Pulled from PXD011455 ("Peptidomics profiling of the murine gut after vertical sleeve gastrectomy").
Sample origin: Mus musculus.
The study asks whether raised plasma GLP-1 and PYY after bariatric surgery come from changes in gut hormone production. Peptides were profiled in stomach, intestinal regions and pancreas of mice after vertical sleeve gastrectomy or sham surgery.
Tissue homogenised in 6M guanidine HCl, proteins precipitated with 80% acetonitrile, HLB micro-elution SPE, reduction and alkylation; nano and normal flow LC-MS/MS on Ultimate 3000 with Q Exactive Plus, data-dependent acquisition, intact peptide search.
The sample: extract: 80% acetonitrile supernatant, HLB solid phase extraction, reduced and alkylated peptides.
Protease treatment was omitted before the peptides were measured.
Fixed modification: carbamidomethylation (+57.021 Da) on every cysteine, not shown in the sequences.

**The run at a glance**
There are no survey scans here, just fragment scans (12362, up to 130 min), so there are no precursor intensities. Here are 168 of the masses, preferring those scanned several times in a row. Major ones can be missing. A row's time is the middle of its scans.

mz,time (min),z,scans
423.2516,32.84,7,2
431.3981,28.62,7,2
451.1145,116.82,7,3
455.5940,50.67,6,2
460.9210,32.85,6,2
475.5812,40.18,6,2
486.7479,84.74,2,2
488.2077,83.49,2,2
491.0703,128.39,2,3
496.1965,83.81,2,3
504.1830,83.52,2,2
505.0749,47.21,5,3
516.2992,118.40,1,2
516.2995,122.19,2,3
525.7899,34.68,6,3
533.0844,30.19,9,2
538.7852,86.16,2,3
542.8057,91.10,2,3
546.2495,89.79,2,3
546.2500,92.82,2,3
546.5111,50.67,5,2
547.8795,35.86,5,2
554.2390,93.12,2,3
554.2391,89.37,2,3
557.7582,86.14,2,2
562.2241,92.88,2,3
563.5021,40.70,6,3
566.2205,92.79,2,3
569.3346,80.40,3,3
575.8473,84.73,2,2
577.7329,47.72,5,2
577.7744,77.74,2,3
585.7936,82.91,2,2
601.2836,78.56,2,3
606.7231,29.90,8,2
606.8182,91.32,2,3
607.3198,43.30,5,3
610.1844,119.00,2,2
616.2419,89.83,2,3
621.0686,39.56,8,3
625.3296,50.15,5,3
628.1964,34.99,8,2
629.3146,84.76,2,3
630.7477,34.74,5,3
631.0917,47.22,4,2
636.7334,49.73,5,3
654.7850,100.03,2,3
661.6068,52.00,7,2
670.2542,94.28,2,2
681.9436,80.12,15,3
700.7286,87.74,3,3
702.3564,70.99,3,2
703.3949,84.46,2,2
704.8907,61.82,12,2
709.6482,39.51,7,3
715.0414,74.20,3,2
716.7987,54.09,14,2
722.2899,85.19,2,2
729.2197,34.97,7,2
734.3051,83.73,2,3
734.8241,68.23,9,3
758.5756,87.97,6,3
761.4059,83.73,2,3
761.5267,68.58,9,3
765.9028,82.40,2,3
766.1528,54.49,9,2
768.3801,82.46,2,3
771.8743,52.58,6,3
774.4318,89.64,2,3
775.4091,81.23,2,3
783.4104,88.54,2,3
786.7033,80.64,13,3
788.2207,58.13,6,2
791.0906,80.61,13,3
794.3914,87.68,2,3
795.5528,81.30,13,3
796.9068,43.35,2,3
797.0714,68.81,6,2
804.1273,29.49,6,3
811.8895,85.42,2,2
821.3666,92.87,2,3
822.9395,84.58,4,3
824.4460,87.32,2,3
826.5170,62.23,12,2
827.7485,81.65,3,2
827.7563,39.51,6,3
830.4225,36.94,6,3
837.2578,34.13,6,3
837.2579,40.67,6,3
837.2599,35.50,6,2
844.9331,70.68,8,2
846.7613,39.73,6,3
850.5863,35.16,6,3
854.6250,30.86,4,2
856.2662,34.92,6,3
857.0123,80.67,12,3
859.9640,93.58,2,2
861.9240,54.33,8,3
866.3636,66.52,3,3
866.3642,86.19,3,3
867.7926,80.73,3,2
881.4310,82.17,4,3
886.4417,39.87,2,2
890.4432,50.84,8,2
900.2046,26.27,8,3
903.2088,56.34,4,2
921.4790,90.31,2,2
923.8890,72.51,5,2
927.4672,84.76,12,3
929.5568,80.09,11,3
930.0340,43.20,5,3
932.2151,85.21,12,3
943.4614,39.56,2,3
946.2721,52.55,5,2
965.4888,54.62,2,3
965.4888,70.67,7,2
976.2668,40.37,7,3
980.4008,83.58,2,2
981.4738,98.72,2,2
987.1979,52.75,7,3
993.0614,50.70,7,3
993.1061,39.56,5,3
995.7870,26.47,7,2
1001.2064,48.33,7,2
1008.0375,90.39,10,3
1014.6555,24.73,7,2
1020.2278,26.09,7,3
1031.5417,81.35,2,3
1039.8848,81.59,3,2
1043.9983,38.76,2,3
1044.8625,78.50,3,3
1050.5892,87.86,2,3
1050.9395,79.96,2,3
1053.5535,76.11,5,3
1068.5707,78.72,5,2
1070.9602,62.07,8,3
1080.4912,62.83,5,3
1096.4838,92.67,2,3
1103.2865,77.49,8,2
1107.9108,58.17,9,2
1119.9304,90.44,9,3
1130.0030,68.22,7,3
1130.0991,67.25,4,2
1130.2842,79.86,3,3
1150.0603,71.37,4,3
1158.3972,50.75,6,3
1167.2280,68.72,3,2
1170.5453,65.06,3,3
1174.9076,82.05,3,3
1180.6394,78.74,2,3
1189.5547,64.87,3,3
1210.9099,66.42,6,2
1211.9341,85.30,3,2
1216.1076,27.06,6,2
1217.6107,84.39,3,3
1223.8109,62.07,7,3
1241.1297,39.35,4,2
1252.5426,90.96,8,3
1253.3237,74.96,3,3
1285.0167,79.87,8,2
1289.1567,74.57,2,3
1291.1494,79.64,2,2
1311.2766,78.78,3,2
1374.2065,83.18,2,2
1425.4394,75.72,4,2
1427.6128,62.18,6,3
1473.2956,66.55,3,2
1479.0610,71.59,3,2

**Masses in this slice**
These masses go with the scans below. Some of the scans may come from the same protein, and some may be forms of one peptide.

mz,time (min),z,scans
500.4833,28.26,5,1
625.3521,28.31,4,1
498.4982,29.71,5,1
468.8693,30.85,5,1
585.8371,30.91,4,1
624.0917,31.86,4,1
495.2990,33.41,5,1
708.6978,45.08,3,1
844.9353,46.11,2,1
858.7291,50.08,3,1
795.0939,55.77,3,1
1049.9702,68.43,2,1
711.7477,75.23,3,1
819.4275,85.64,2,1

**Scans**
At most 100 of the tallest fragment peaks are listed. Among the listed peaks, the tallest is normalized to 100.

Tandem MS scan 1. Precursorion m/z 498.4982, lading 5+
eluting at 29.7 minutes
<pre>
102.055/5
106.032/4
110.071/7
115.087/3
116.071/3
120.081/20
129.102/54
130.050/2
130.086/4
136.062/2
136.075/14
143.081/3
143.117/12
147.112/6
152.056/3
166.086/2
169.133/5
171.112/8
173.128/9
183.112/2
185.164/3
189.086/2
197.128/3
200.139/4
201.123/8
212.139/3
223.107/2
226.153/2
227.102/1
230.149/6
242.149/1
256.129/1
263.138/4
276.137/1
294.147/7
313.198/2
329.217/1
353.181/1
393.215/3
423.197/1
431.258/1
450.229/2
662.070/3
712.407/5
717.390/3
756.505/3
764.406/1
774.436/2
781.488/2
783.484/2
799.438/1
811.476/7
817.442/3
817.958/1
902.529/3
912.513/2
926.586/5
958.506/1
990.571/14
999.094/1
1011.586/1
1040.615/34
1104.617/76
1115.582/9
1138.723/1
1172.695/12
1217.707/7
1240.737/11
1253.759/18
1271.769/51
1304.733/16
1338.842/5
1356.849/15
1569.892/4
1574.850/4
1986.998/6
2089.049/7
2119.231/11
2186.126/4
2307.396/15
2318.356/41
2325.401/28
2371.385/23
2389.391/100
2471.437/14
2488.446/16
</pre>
Ranking:
- VAAKKTKKSLESINSRLQLVM(ox)K (almost certain, 99%)
Fragment assignments: immonium E = 102.06; AA-CO internal = 115.09; y1-H2O = 129.10; y1-NH3 = 130.09; AA internal = 143.08; a2 = 143.12; y1 = 147.11; b2 = 171.11; SL-CO internal = 173.13; SL-H2O internal = 183.11; AK internal = 200.14; SL internal = 201.12; y2-CH4SO = 230.15; b3 = 242.15; y2-H2O = 276.14; y2 = 294.15; y3-CH4SO = 329.22; y3 = 393.22; y12(2+) = 717.39; y14(2+) = 817.44; y8 = 990.57; y9-CH4SO = 1040.62; y9 = 1104.62; y10 = 1217.71; y11-CH4SO = 1240.74; b12-H2O = 1253.76; b12 = 1271.77; y11 = 1304.73; y14-CH4SO = 1569.89; y18 = 2119.23; y20 = 2318.36; y21-CH4SO = 2325.40; y21-H2O = 2371.39; y21 = 2389.39; p = 2488.45

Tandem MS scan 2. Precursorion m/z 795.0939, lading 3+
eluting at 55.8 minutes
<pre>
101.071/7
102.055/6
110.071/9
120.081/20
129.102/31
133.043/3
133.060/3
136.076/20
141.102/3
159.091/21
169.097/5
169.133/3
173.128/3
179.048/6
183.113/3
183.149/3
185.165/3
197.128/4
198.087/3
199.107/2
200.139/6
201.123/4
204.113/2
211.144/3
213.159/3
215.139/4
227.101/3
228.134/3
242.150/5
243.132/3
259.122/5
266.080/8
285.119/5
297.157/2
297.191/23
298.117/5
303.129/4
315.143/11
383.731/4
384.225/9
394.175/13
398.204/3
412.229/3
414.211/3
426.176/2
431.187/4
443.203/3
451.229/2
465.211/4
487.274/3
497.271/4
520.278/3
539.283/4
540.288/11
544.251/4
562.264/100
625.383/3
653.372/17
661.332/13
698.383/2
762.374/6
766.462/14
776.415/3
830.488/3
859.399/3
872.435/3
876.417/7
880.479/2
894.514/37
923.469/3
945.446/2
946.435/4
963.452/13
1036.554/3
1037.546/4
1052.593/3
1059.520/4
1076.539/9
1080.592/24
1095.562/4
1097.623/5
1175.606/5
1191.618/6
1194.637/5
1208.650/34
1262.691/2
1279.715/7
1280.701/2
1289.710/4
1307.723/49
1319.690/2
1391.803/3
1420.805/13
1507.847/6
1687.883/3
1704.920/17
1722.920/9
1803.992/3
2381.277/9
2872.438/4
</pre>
Ranking:
- RSPAQILQWQVLSNTVPAKSC (almost certain, 99%)
Fragment assignments: immonium Q = 101.07; immonium C(cam) = 133.04; PA-CO internal = 141.10; immonium W = 159.09; PA internal = 169.10; VP-CO internal = 169.13; LS-CO internal = 173.13; y1 = 179.05; LS-H2O internal = 183.11; VL-CO internal = 185.17; VP internal = 197.13; AK internal = 200.14; LS internal = 201.12; VL internal = 213.16; QV internal = 228.13; QI internal = 242.15; y2 = 266.08; SNT-H2O internal = 285.12; PAQ internal = 297.16; PAK internal = 297.19; SNT internal = 303.13; QW internal = 315.14; b7(2+) = 383.73; PAKS internal = 384.23; y3 = 394.18; b4 = 412.23; WQV internal = 414.21; QWQ internal = 443.20; y4 = 465.21; b5 = 540.29; y5-H2O = 544.25; y5 = 562.26; b6 = 653.37; y6 = 661.33; y7 = 762.37; b7 = 766.46; y8-NH3 = 859.40; y8 = 876.42; b8 = 894.51; y9-H2O = 945.45; y9-NH3 = 946.44; y9 = 963.45; a9 = 1052.59; y10-NH3 = 1059.52; y10 = 1076.54; b9 = 1080.59; y11 = 1175.61; b10-NH3 = 1191.62; b10 = 1208.65; b11-H2O = 1289.71; b11 = 1307.72; b12 = 1420.81; b13 = 1507.85; b15-H2O = 1704.92; b15 = 1722.92; b16-H2O = 1803.99

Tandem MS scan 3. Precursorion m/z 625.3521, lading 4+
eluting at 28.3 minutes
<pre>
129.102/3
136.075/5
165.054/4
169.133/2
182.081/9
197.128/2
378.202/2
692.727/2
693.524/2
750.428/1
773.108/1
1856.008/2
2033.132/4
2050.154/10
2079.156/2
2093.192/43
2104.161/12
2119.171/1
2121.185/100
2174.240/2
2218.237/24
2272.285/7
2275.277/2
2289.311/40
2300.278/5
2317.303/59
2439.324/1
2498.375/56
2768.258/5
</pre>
Ranking:
- RVHRLLRKGNYSERVGAGAPVY (about even, 60%)
- something unlisted (about even, 40%)
Fragment assignments: immonium Y = 136.08; PV-CO internal = 169.13; y1 = 182.08; PV internal = 197.13; y3 = 378.20; b21(3+) = 773.11; b18-NH3 = 2033.13; b18 = 2050.15; a19 = 2093.19; b19-NH3 = 2104.16; b19 = 2121.19; b20 = 2218.24; a21 = 2289.31; b21-NH3 = 2300.28; b21 = 2317.30; p = 2498.38

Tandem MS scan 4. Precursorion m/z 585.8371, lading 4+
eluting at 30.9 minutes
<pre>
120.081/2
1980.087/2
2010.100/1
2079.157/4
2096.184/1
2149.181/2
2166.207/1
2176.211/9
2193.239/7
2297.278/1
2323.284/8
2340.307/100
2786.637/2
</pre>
Ranking:
- FPVGRVHRLLRKGNYSERVG (about even, 60%)
- something unlisted (about even, 40%)
Fragment assignments: immonium F = 120.08; y17-NH3 = 1980.09; b17 = 2010.10; y18-NH3 = 2079.16; y18 = 2096.18; b18-NH3 = 2149.18; b18 = 2166.21; y19-NH3 = 2176.21; y19 = 2193.24; p = 2340.31

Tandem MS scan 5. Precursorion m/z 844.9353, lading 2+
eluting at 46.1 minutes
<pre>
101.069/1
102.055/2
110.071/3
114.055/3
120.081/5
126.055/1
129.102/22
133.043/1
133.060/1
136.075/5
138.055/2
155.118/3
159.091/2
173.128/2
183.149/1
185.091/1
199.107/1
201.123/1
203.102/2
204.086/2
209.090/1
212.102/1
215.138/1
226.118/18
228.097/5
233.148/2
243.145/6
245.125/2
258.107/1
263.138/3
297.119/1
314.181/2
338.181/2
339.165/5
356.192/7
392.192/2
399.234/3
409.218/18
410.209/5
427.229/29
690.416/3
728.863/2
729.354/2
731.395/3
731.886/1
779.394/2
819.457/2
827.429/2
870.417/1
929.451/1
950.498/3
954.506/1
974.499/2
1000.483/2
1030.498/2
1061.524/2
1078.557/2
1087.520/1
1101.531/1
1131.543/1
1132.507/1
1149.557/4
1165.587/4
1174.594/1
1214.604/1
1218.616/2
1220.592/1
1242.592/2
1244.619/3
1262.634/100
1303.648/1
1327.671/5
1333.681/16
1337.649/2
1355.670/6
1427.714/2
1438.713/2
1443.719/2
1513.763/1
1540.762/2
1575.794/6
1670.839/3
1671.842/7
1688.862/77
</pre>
Ranking:
- (ac)-ANKAPSQMERSITTI (almost certain, 99%)
Fragment assignments: immonium E = 102.06; b1 = 114.06; SI-CO internal = 173.13; PS internal = 185.09; SI internal = 201.12; TT internal = 203.10; y2-H2O = 215.14; b2 = 228.10; y2 = 233.15; NK internal = 243.15; NKA internal = 314.18; b3-H2O = 338.18; b3-NH3 = 339.17; b3 = 356.19; a4 = 399.23; b4-H2O = 409.22; b4-NH3 = 410.21; b4 = 427.23; y6 = 690.42; b13(2+) = 728.86; y13(2+) = 731.40; b14(2+) = 779.39; y7 = 819.46; b8 = 870.42; y8 = 950.50; y9-NH3 = 1061.52; y9 = 1078.56; y10 = 1165.59; b11 = 1242.59; y11-H2O = 1244.62; y11 = 1262.63; a12 = 1327.67; y12 = 1333.68; b12-H2O = 1337.65; b12 = 1355.67; b13-H2O = 1438.71; p = 1688.86

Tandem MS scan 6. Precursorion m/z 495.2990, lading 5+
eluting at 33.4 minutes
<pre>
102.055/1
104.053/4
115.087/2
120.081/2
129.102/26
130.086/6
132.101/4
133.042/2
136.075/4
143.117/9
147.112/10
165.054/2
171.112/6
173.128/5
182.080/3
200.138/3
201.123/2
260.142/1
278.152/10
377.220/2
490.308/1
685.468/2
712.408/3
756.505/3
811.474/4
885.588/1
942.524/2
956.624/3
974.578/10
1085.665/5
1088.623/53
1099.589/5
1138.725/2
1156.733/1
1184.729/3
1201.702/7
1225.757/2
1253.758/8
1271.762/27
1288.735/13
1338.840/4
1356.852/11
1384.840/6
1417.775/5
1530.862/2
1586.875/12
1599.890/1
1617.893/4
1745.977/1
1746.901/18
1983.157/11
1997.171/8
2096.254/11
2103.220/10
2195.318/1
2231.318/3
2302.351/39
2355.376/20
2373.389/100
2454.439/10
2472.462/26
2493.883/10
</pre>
Compared with scan 1, the neutral mass is about 16.00 Da lighter. Recurring here: that scan's b2, b12 and y1. Shifted by that mass: that scan's y2 to 278.15, y3 to 377.22, y8 to 974.58, y9 to 1088.62, y10 to 1201.70.
Ranking:
- VAAKKTKKSLESINSRLQLVMK (almost certain, 99%)
Fragment assignments: immonium E = 102.06; immonium M = 104.05; y1-H2O = 129.10; y1-NH3 = 130.09; a2 = 143.12; y1 = 147.11; b2 = 171.11; SL-CO internal = 173.13; AK internal = 200.14; SL internal = 201.12; y2-H2O = 260.14; y2 = 278.15; y3 = 377.22; y4 = 490.31; y8 = 974.58; y9 = 1088.62; a11 = 1156.73; b11 = 1184.73; y10 = 1201.70; b12-H2O = 1253.76; b12 = 1271.76; y11 = 1288.74; a13 = 1356.85; b13 = 1384.84; y12 = 1417.78; y13 = 1530.86; y14-H2O = 1599.89; y14 = 1617.89; y15 = 1745.98; b18 = 1983.16; b19 = 2096.25; y18 = 2103.22; b20 = 2195.32; y19 = 2231.32; y20 = 2302.35; y21-H2O = 2355.38; y21 = 2373.39; p = 2472.46

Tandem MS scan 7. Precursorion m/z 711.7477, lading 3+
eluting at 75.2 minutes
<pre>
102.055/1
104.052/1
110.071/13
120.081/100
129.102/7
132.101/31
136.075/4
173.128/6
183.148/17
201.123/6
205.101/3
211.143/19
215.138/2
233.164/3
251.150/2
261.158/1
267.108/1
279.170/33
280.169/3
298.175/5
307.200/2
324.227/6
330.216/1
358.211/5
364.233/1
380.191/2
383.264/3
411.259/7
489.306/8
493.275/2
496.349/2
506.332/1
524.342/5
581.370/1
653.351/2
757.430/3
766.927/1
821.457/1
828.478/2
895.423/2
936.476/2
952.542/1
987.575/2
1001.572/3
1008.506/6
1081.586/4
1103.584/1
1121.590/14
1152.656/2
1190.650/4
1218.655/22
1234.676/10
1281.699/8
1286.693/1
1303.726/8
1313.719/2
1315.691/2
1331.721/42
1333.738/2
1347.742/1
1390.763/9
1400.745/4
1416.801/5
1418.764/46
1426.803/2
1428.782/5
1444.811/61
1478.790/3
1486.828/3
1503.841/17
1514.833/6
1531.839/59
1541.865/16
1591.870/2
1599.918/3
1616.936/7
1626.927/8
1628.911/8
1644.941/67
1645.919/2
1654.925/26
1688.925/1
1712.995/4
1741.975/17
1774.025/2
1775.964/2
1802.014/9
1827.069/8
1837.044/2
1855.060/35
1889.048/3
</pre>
Ranking:
- LSPILGKDNTIEHLLPLFL (almost certain, 99%)
Fragment assignments: immonium E = 102.06; immonium H = 110.07; immonium F = 120.08; y1 = 132.10; a2 = 173.13; PI-CO internal = 183.15; b2 = 201.12; PI internal = 211.14; TI internal = 215.14; HL internal = 251.15; y2-H2O = 261.16; EH internal = 267.11; y2 = 279.17; b3 = 298.18; PIL internal = 324.23; PLF internal = 358.21; HLL internal = 364.23; IEH internal = 380.19; a4 = 383.26; b4 = 411.26; y4 = 489.31; IEHL internal = 493.28; a5 = 496.35; b5-H2O = 506.33; b5 = 524.34; b18(2+) = 1001.57; b11 = 1152.66; b12 = 1281.70; a13 = 1390.76; b13-H2O = 1400.75; b13 = 1418.76; a14 = 1503.84; b14 = 1531.84; y14-H2O = 1591.87; b15-H2O = 1626.93; b16 = 1741.98; a17 = 1827.07; b17-H2O = 1837.04; b17 = 1855.06

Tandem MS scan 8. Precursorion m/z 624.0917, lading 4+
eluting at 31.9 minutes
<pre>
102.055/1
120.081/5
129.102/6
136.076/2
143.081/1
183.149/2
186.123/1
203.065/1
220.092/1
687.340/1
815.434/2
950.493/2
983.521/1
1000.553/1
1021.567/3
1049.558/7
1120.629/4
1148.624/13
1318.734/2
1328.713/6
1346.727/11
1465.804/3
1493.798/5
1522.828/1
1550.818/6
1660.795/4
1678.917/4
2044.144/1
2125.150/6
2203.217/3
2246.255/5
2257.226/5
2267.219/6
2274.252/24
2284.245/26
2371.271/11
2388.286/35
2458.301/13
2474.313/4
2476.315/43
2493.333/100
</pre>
Ranking:
- YNRRFVNVVPTFGKKKGPNANS (almost certain, 99%)
Fragment assignments: immonium F = 120.08; immonium Y = 136.08; y2-NH3 = 203.07; y2 = 220.09; y7 = 687.34; y8 = 815.43; b7 = 950.49; y10-NH3 = 983.52; y10 = 1000.55; y19-H2O(2+) = 1021.57; b8 = 1049.56; a9 = 1120.63; b9 = 1148.62; a11 = 1318.73; b11-H2O = 1328.71; b11 = 1346.73; a12 = 1465.80; b12 = 1493.80; a13 = 1522.83; b13 = 1550.82; b14 = 1678.92; b19 = 2203.22; a20 = 2246.26; b20-NH3 = 2257.23; b20 = 2274.25; b21-NH3 = 2371.27; b21 = 2388.29; p = 2493.33

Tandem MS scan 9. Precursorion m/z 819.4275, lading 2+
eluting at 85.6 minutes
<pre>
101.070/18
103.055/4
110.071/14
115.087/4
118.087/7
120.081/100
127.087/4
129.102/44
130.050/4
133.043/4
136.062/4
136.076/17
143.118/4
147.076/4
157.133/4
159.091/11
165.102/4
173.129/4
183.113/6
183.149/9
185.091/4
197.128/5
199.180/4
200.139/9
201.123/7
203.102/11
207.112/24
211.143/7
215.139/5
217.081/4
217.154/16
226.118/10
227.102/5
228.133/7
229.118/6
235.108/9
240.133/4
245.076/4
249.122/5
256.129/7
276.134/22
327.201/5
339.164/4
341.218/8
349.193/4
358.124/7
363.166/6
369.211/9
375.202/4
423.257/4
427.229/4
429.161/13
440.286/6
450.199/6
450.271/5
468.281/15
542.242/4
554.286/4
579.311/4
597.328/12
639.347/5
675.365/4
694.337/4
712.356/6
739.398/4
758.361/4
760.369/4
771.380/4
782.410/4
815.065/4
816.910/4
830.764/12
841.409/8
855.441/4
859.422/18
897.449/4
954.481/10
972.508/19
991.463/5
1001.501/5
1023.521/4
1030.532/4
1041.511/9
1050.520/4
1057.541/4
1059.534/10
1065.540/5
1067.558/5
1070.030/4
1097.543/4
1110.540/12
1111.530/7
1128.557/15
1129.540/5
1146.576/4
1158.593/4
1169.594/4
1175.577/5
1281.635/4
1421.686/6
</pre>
Ranking:
- TGPLVEDFLSSFQVV (almost certain, 99%)
Fragment assignments: immonium Q = 101.07; y1 = 118.09; immonium F = 120.08; y2 = 217.15; a3 = 228.13; b3 = 256.13; y3-H2O = 327.20; a4 = 341.22; SFQ internal = 363.17; b4 = 369.21; FQV internal = 375.20; a5 = 440.29; SSFQ internal = 450.20; b5-H2O = 450.27; b5 = 468.28; PLVED internal = 554.29; y5 = 579.31; b6 = 597.33; b7-H2O = 694.34; b7 = 712.36; b8-H2O = 841.41; b8 = 859.42; b9-H2O = 954.48; b9 = 972.51; y9-H2O = 1023.52; y9 = 1041.51; b10 = 1059.53; b11-H2O = 1128.56; b11 = 1146.58; b13 = 1421.69

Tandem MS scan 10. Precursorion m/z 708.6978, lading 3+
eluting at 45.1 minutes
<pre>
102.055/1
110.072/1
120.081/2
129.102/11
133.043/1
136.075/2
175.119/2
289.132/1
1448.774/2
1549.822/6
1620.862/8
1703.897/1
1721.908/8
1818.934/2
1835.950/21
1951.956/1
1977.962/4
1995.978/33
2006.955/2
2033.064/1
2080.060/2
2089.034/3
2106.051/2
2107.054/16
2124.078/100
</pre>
Ranking:
- KCNTATCATQRLANFLVR (highly likely, 90%)
Fragment assignments: immonium F = 120.08; immonium C(cam) = 133.04; y1 = 175.12; b2 = 289.13; y12 = 1448.77; y13 = 1549.82; y14 = 1620.86; y15-H2O = 1703.90; y15 = 1721.91; y16-NH3 = 1818.93; y16 = 1835.95; y17-H2O = 1977.96; y17 = 1995.98; p = 2124.08

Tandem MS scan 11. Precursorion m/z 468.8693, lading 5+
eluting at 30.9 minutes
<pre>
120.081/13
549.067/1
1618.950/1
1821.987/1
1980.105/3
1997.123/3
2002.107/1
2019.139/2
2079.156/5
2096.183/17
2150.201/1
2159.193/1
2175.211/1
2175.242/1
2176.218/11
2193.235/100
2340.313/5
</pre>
Ranking:
- FPVGRVHRLLRKGNYSERVG (about even, 60%)
- something unlisted (about even, 40%)
Fragment assignments: immonium F = 120.08; y17-NH3 = 1980.11; y17 = 1997.12; y18-NH3 = 2079.16; y18 = 2096.18; y19-H2O = 2175.24; y19-NH3 = 2176.22; y19 = 2193.24; p = 2340.31

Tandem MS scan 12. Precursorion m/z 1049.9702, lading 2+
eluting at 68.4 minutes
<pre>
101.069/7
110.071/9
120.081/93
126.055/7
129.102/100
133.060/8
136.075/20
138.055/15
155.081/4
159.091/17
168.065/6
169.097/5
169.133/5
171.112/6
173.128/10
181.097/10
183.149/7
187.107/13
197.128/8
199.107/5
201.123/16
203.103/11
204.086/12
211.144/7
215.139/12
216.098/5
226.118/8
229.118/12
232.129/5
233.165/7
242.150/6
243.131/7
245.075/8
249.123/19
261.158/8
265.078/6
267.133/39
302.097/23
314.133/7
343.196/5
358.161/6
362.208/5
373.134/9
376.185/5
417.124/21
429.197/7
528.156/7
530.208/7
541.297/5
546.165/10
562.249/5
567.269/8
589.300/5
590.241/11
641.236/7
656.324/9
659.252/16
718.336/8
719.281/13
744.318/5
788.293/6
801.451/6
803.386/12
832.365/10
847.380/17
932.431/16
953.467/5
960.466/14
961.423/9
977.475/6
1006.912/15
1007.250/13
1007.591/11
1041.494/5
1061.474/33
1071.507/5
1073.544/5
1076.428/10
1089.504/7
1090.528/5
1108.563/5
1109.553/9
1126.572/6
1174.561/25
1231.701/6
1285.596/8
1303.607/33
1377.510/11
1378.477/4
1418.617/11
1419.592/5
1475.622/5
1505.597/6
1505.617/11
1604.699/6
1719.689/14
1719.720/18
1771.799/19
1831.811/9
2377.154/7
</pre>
Ranking:
- DVKPTDFEELEDGEDLFT (almost certain, 99%)
Fragment assignments: immonium F = 120.08; a2 = 187.11; y2-H2O = 249.12; y2 = 267.13; EDG internal = 302.10; PTD internal = 314.13; b3 = 343.20; LED internal = 358.16; y3-H2O = 362.21; DLF internal = 376.19; DGED internal = 417.12; b5 = 541.30; PTDFE internal = 590.24; b6 = 656.32; PTDFEE internal = 719.28; b7 = 803.39; b8 = 932.43; b9 = 1061.47; b10 = 1174.56; b11-H2O = 1285.60; b11 = 1303.61; b12 = 1418.62; b14 = 1604.70; b15 = 1719.72

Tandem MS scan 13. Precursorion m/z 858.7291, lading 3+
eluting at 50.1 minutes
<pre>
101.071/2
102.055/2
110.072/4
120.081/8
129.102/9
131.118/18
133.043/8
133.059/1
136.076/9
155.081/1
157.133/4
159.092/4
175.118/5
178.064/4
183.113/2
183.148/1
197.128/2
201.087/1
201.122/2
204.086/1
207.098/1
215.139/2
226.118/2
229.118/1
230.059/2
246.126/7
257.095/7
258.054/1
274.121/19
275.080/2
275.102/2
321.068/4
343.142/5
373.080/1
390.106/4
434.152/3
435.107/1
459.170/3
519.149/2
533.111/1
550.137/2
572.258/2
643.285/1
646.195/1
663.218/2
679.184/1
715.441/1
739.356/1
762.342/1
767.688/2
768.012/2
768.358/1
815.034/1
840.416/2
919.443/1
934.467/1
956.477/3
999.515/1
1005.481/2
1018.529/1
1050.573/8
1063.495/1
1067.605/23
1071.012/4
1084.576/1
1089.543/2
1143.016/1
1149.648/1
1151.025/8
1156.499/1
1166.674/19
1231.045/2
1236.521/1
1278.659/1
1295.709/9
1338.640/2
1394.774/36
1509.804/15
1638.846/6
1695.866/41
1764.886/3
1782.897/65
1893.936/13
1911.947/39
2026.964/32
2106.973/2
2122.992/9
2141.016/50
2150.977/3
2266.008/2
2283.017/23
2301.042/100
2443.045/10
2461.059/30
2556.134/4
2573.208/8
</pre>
Ranking:
- LCCNDESGEDVEVPYVRYTIR (almost certain, 99%)
Fragment assignments: immonium E = 102.06; immonium C(cam) = 133.04; immonium Y = 136.08; y1 = 175.12; VP internal = 197.13; VE-CO internal = 201.12; TI internal = 215.14; VE internal = 229.12; a2 = 246.13; b2 = 274.12; CN internal = 275.08; CC internal = 321.07; CND internal = 390.11; b3 = 434.15; CNDE internal = 519.15; CCND internal = 550.14; b5-NH3 = 646.20; b5 = 663.22; y19(3+) = 767.69; y16(2+) = 956.48; y17-NH3(2+) = 1005.48; y8-NH3 = 1050.57; y8 = 1067.61; y18(2+) = 1071.01; y9-NH3 = 1149.65; y19(2+) = 1151.03; y9 = 1166.67; y20(2+) = 1231.05; y10 = 1295.71; y11 = 1394.77; y12 = 1509.80; y13 = 1638.85; y14 = 1695.87; y15-H2O = 1764.89; y15 = 1782.90; y16-H2O = 1893.94; y16 = 1911.95; y17 = 2026.96; y18-H2O = 2122.99; y18 = 2141.02; y19-H2O = 2283.02; y19 = 2301.04; y20-H2O = 2443.05; y20 = 2461.06

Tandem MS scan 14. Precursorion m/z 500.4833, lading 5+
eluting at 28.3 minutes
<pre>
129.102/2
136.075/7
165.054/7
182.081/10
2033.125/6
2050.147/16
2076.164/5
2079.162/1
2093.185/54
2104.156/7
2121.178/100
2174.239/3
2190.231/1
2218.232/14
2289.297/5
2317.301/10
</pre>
Ranking:
- RVHRLLRKGNYSERVGAGAPVY (about even, 60%)
- something unlisted (about even, 40%)
Fragment assignments: immonium Y = 136.08; y1 = 182.08; b18-NH3 = 2033.13; b18 = 2050.15; a19 = 2093.19; b19-NH3 = 2104.16; b19 = 2121.18; a20 = 2190.23; b20 = 2218.23; a21 = 2289.30; b21 = 2317.30

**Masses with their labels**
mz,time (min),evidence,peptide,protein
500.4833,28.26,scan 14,RVHRLLRKGNYSERVGAGAPVY (uncertain),"H2ac4 (or a close relative), if the peptide is right"
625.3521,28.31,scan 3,RVHRLLRKGNYSERVGAGAPVY (uncertain),"H2ac4 (or a close relative), if the peptide is right"
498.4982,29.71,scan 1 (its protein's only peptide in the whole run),VAAKKTKKSLESINSRLQLVM(ox)K,Rpl30 (rests on one peptide)
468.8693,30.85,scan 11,FPVGRVHRLLRKGNYSERVG (uncertain),"H2ac4 (or a close relative), if the peptide is right"
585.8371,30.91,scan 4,FPVGRVHRLLRKGNYSERVG (uncertain),"H2ac4 (or a close relative), if the peptide is right"
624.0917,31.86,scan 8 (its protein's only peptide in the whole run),YNRRFVNVVPTFGKKKGPNANS,Fau (rests on one peptide)
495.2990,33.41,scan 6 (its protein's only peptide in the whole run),VAAKKTKKSLESINSRLQLVMK,Rpl30 (rests on one peptide)
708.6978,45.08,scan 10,KCNTATCATQRLANFLVR,Iapp
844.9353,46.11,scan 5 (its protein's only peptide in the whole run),(ac)-ANKAPSQMERSITTI,S100a9 (rests on one peptide)
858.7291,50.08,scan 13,LCCNDESGEDVEVPYVRYTIR,Uba1
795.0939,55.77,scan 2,RSPAQILQWQVLSNTVPAKSC,"CSN3 of Bos taurus, a contaminant"
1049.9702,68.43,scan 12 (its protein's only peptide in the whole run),DVKPTDFEELEDGEDLFT,Snx2 (rests on one peptide)
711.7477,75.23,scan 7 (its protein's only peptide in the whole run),LSPILGKDNTIEHLLPLFL,Ppp2r1a (rests on one peptide)
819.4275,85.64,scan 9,TGPLVEDFLSSFQVV,Uba1

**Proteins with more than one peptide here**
- Scans 9 and 13: 2 peptides of Ubiquitin-like modifier-activating enzyme 1 (Uba1, Q02053). These scans cover residues 148-162 and 1038-1058 of its 1058 residues.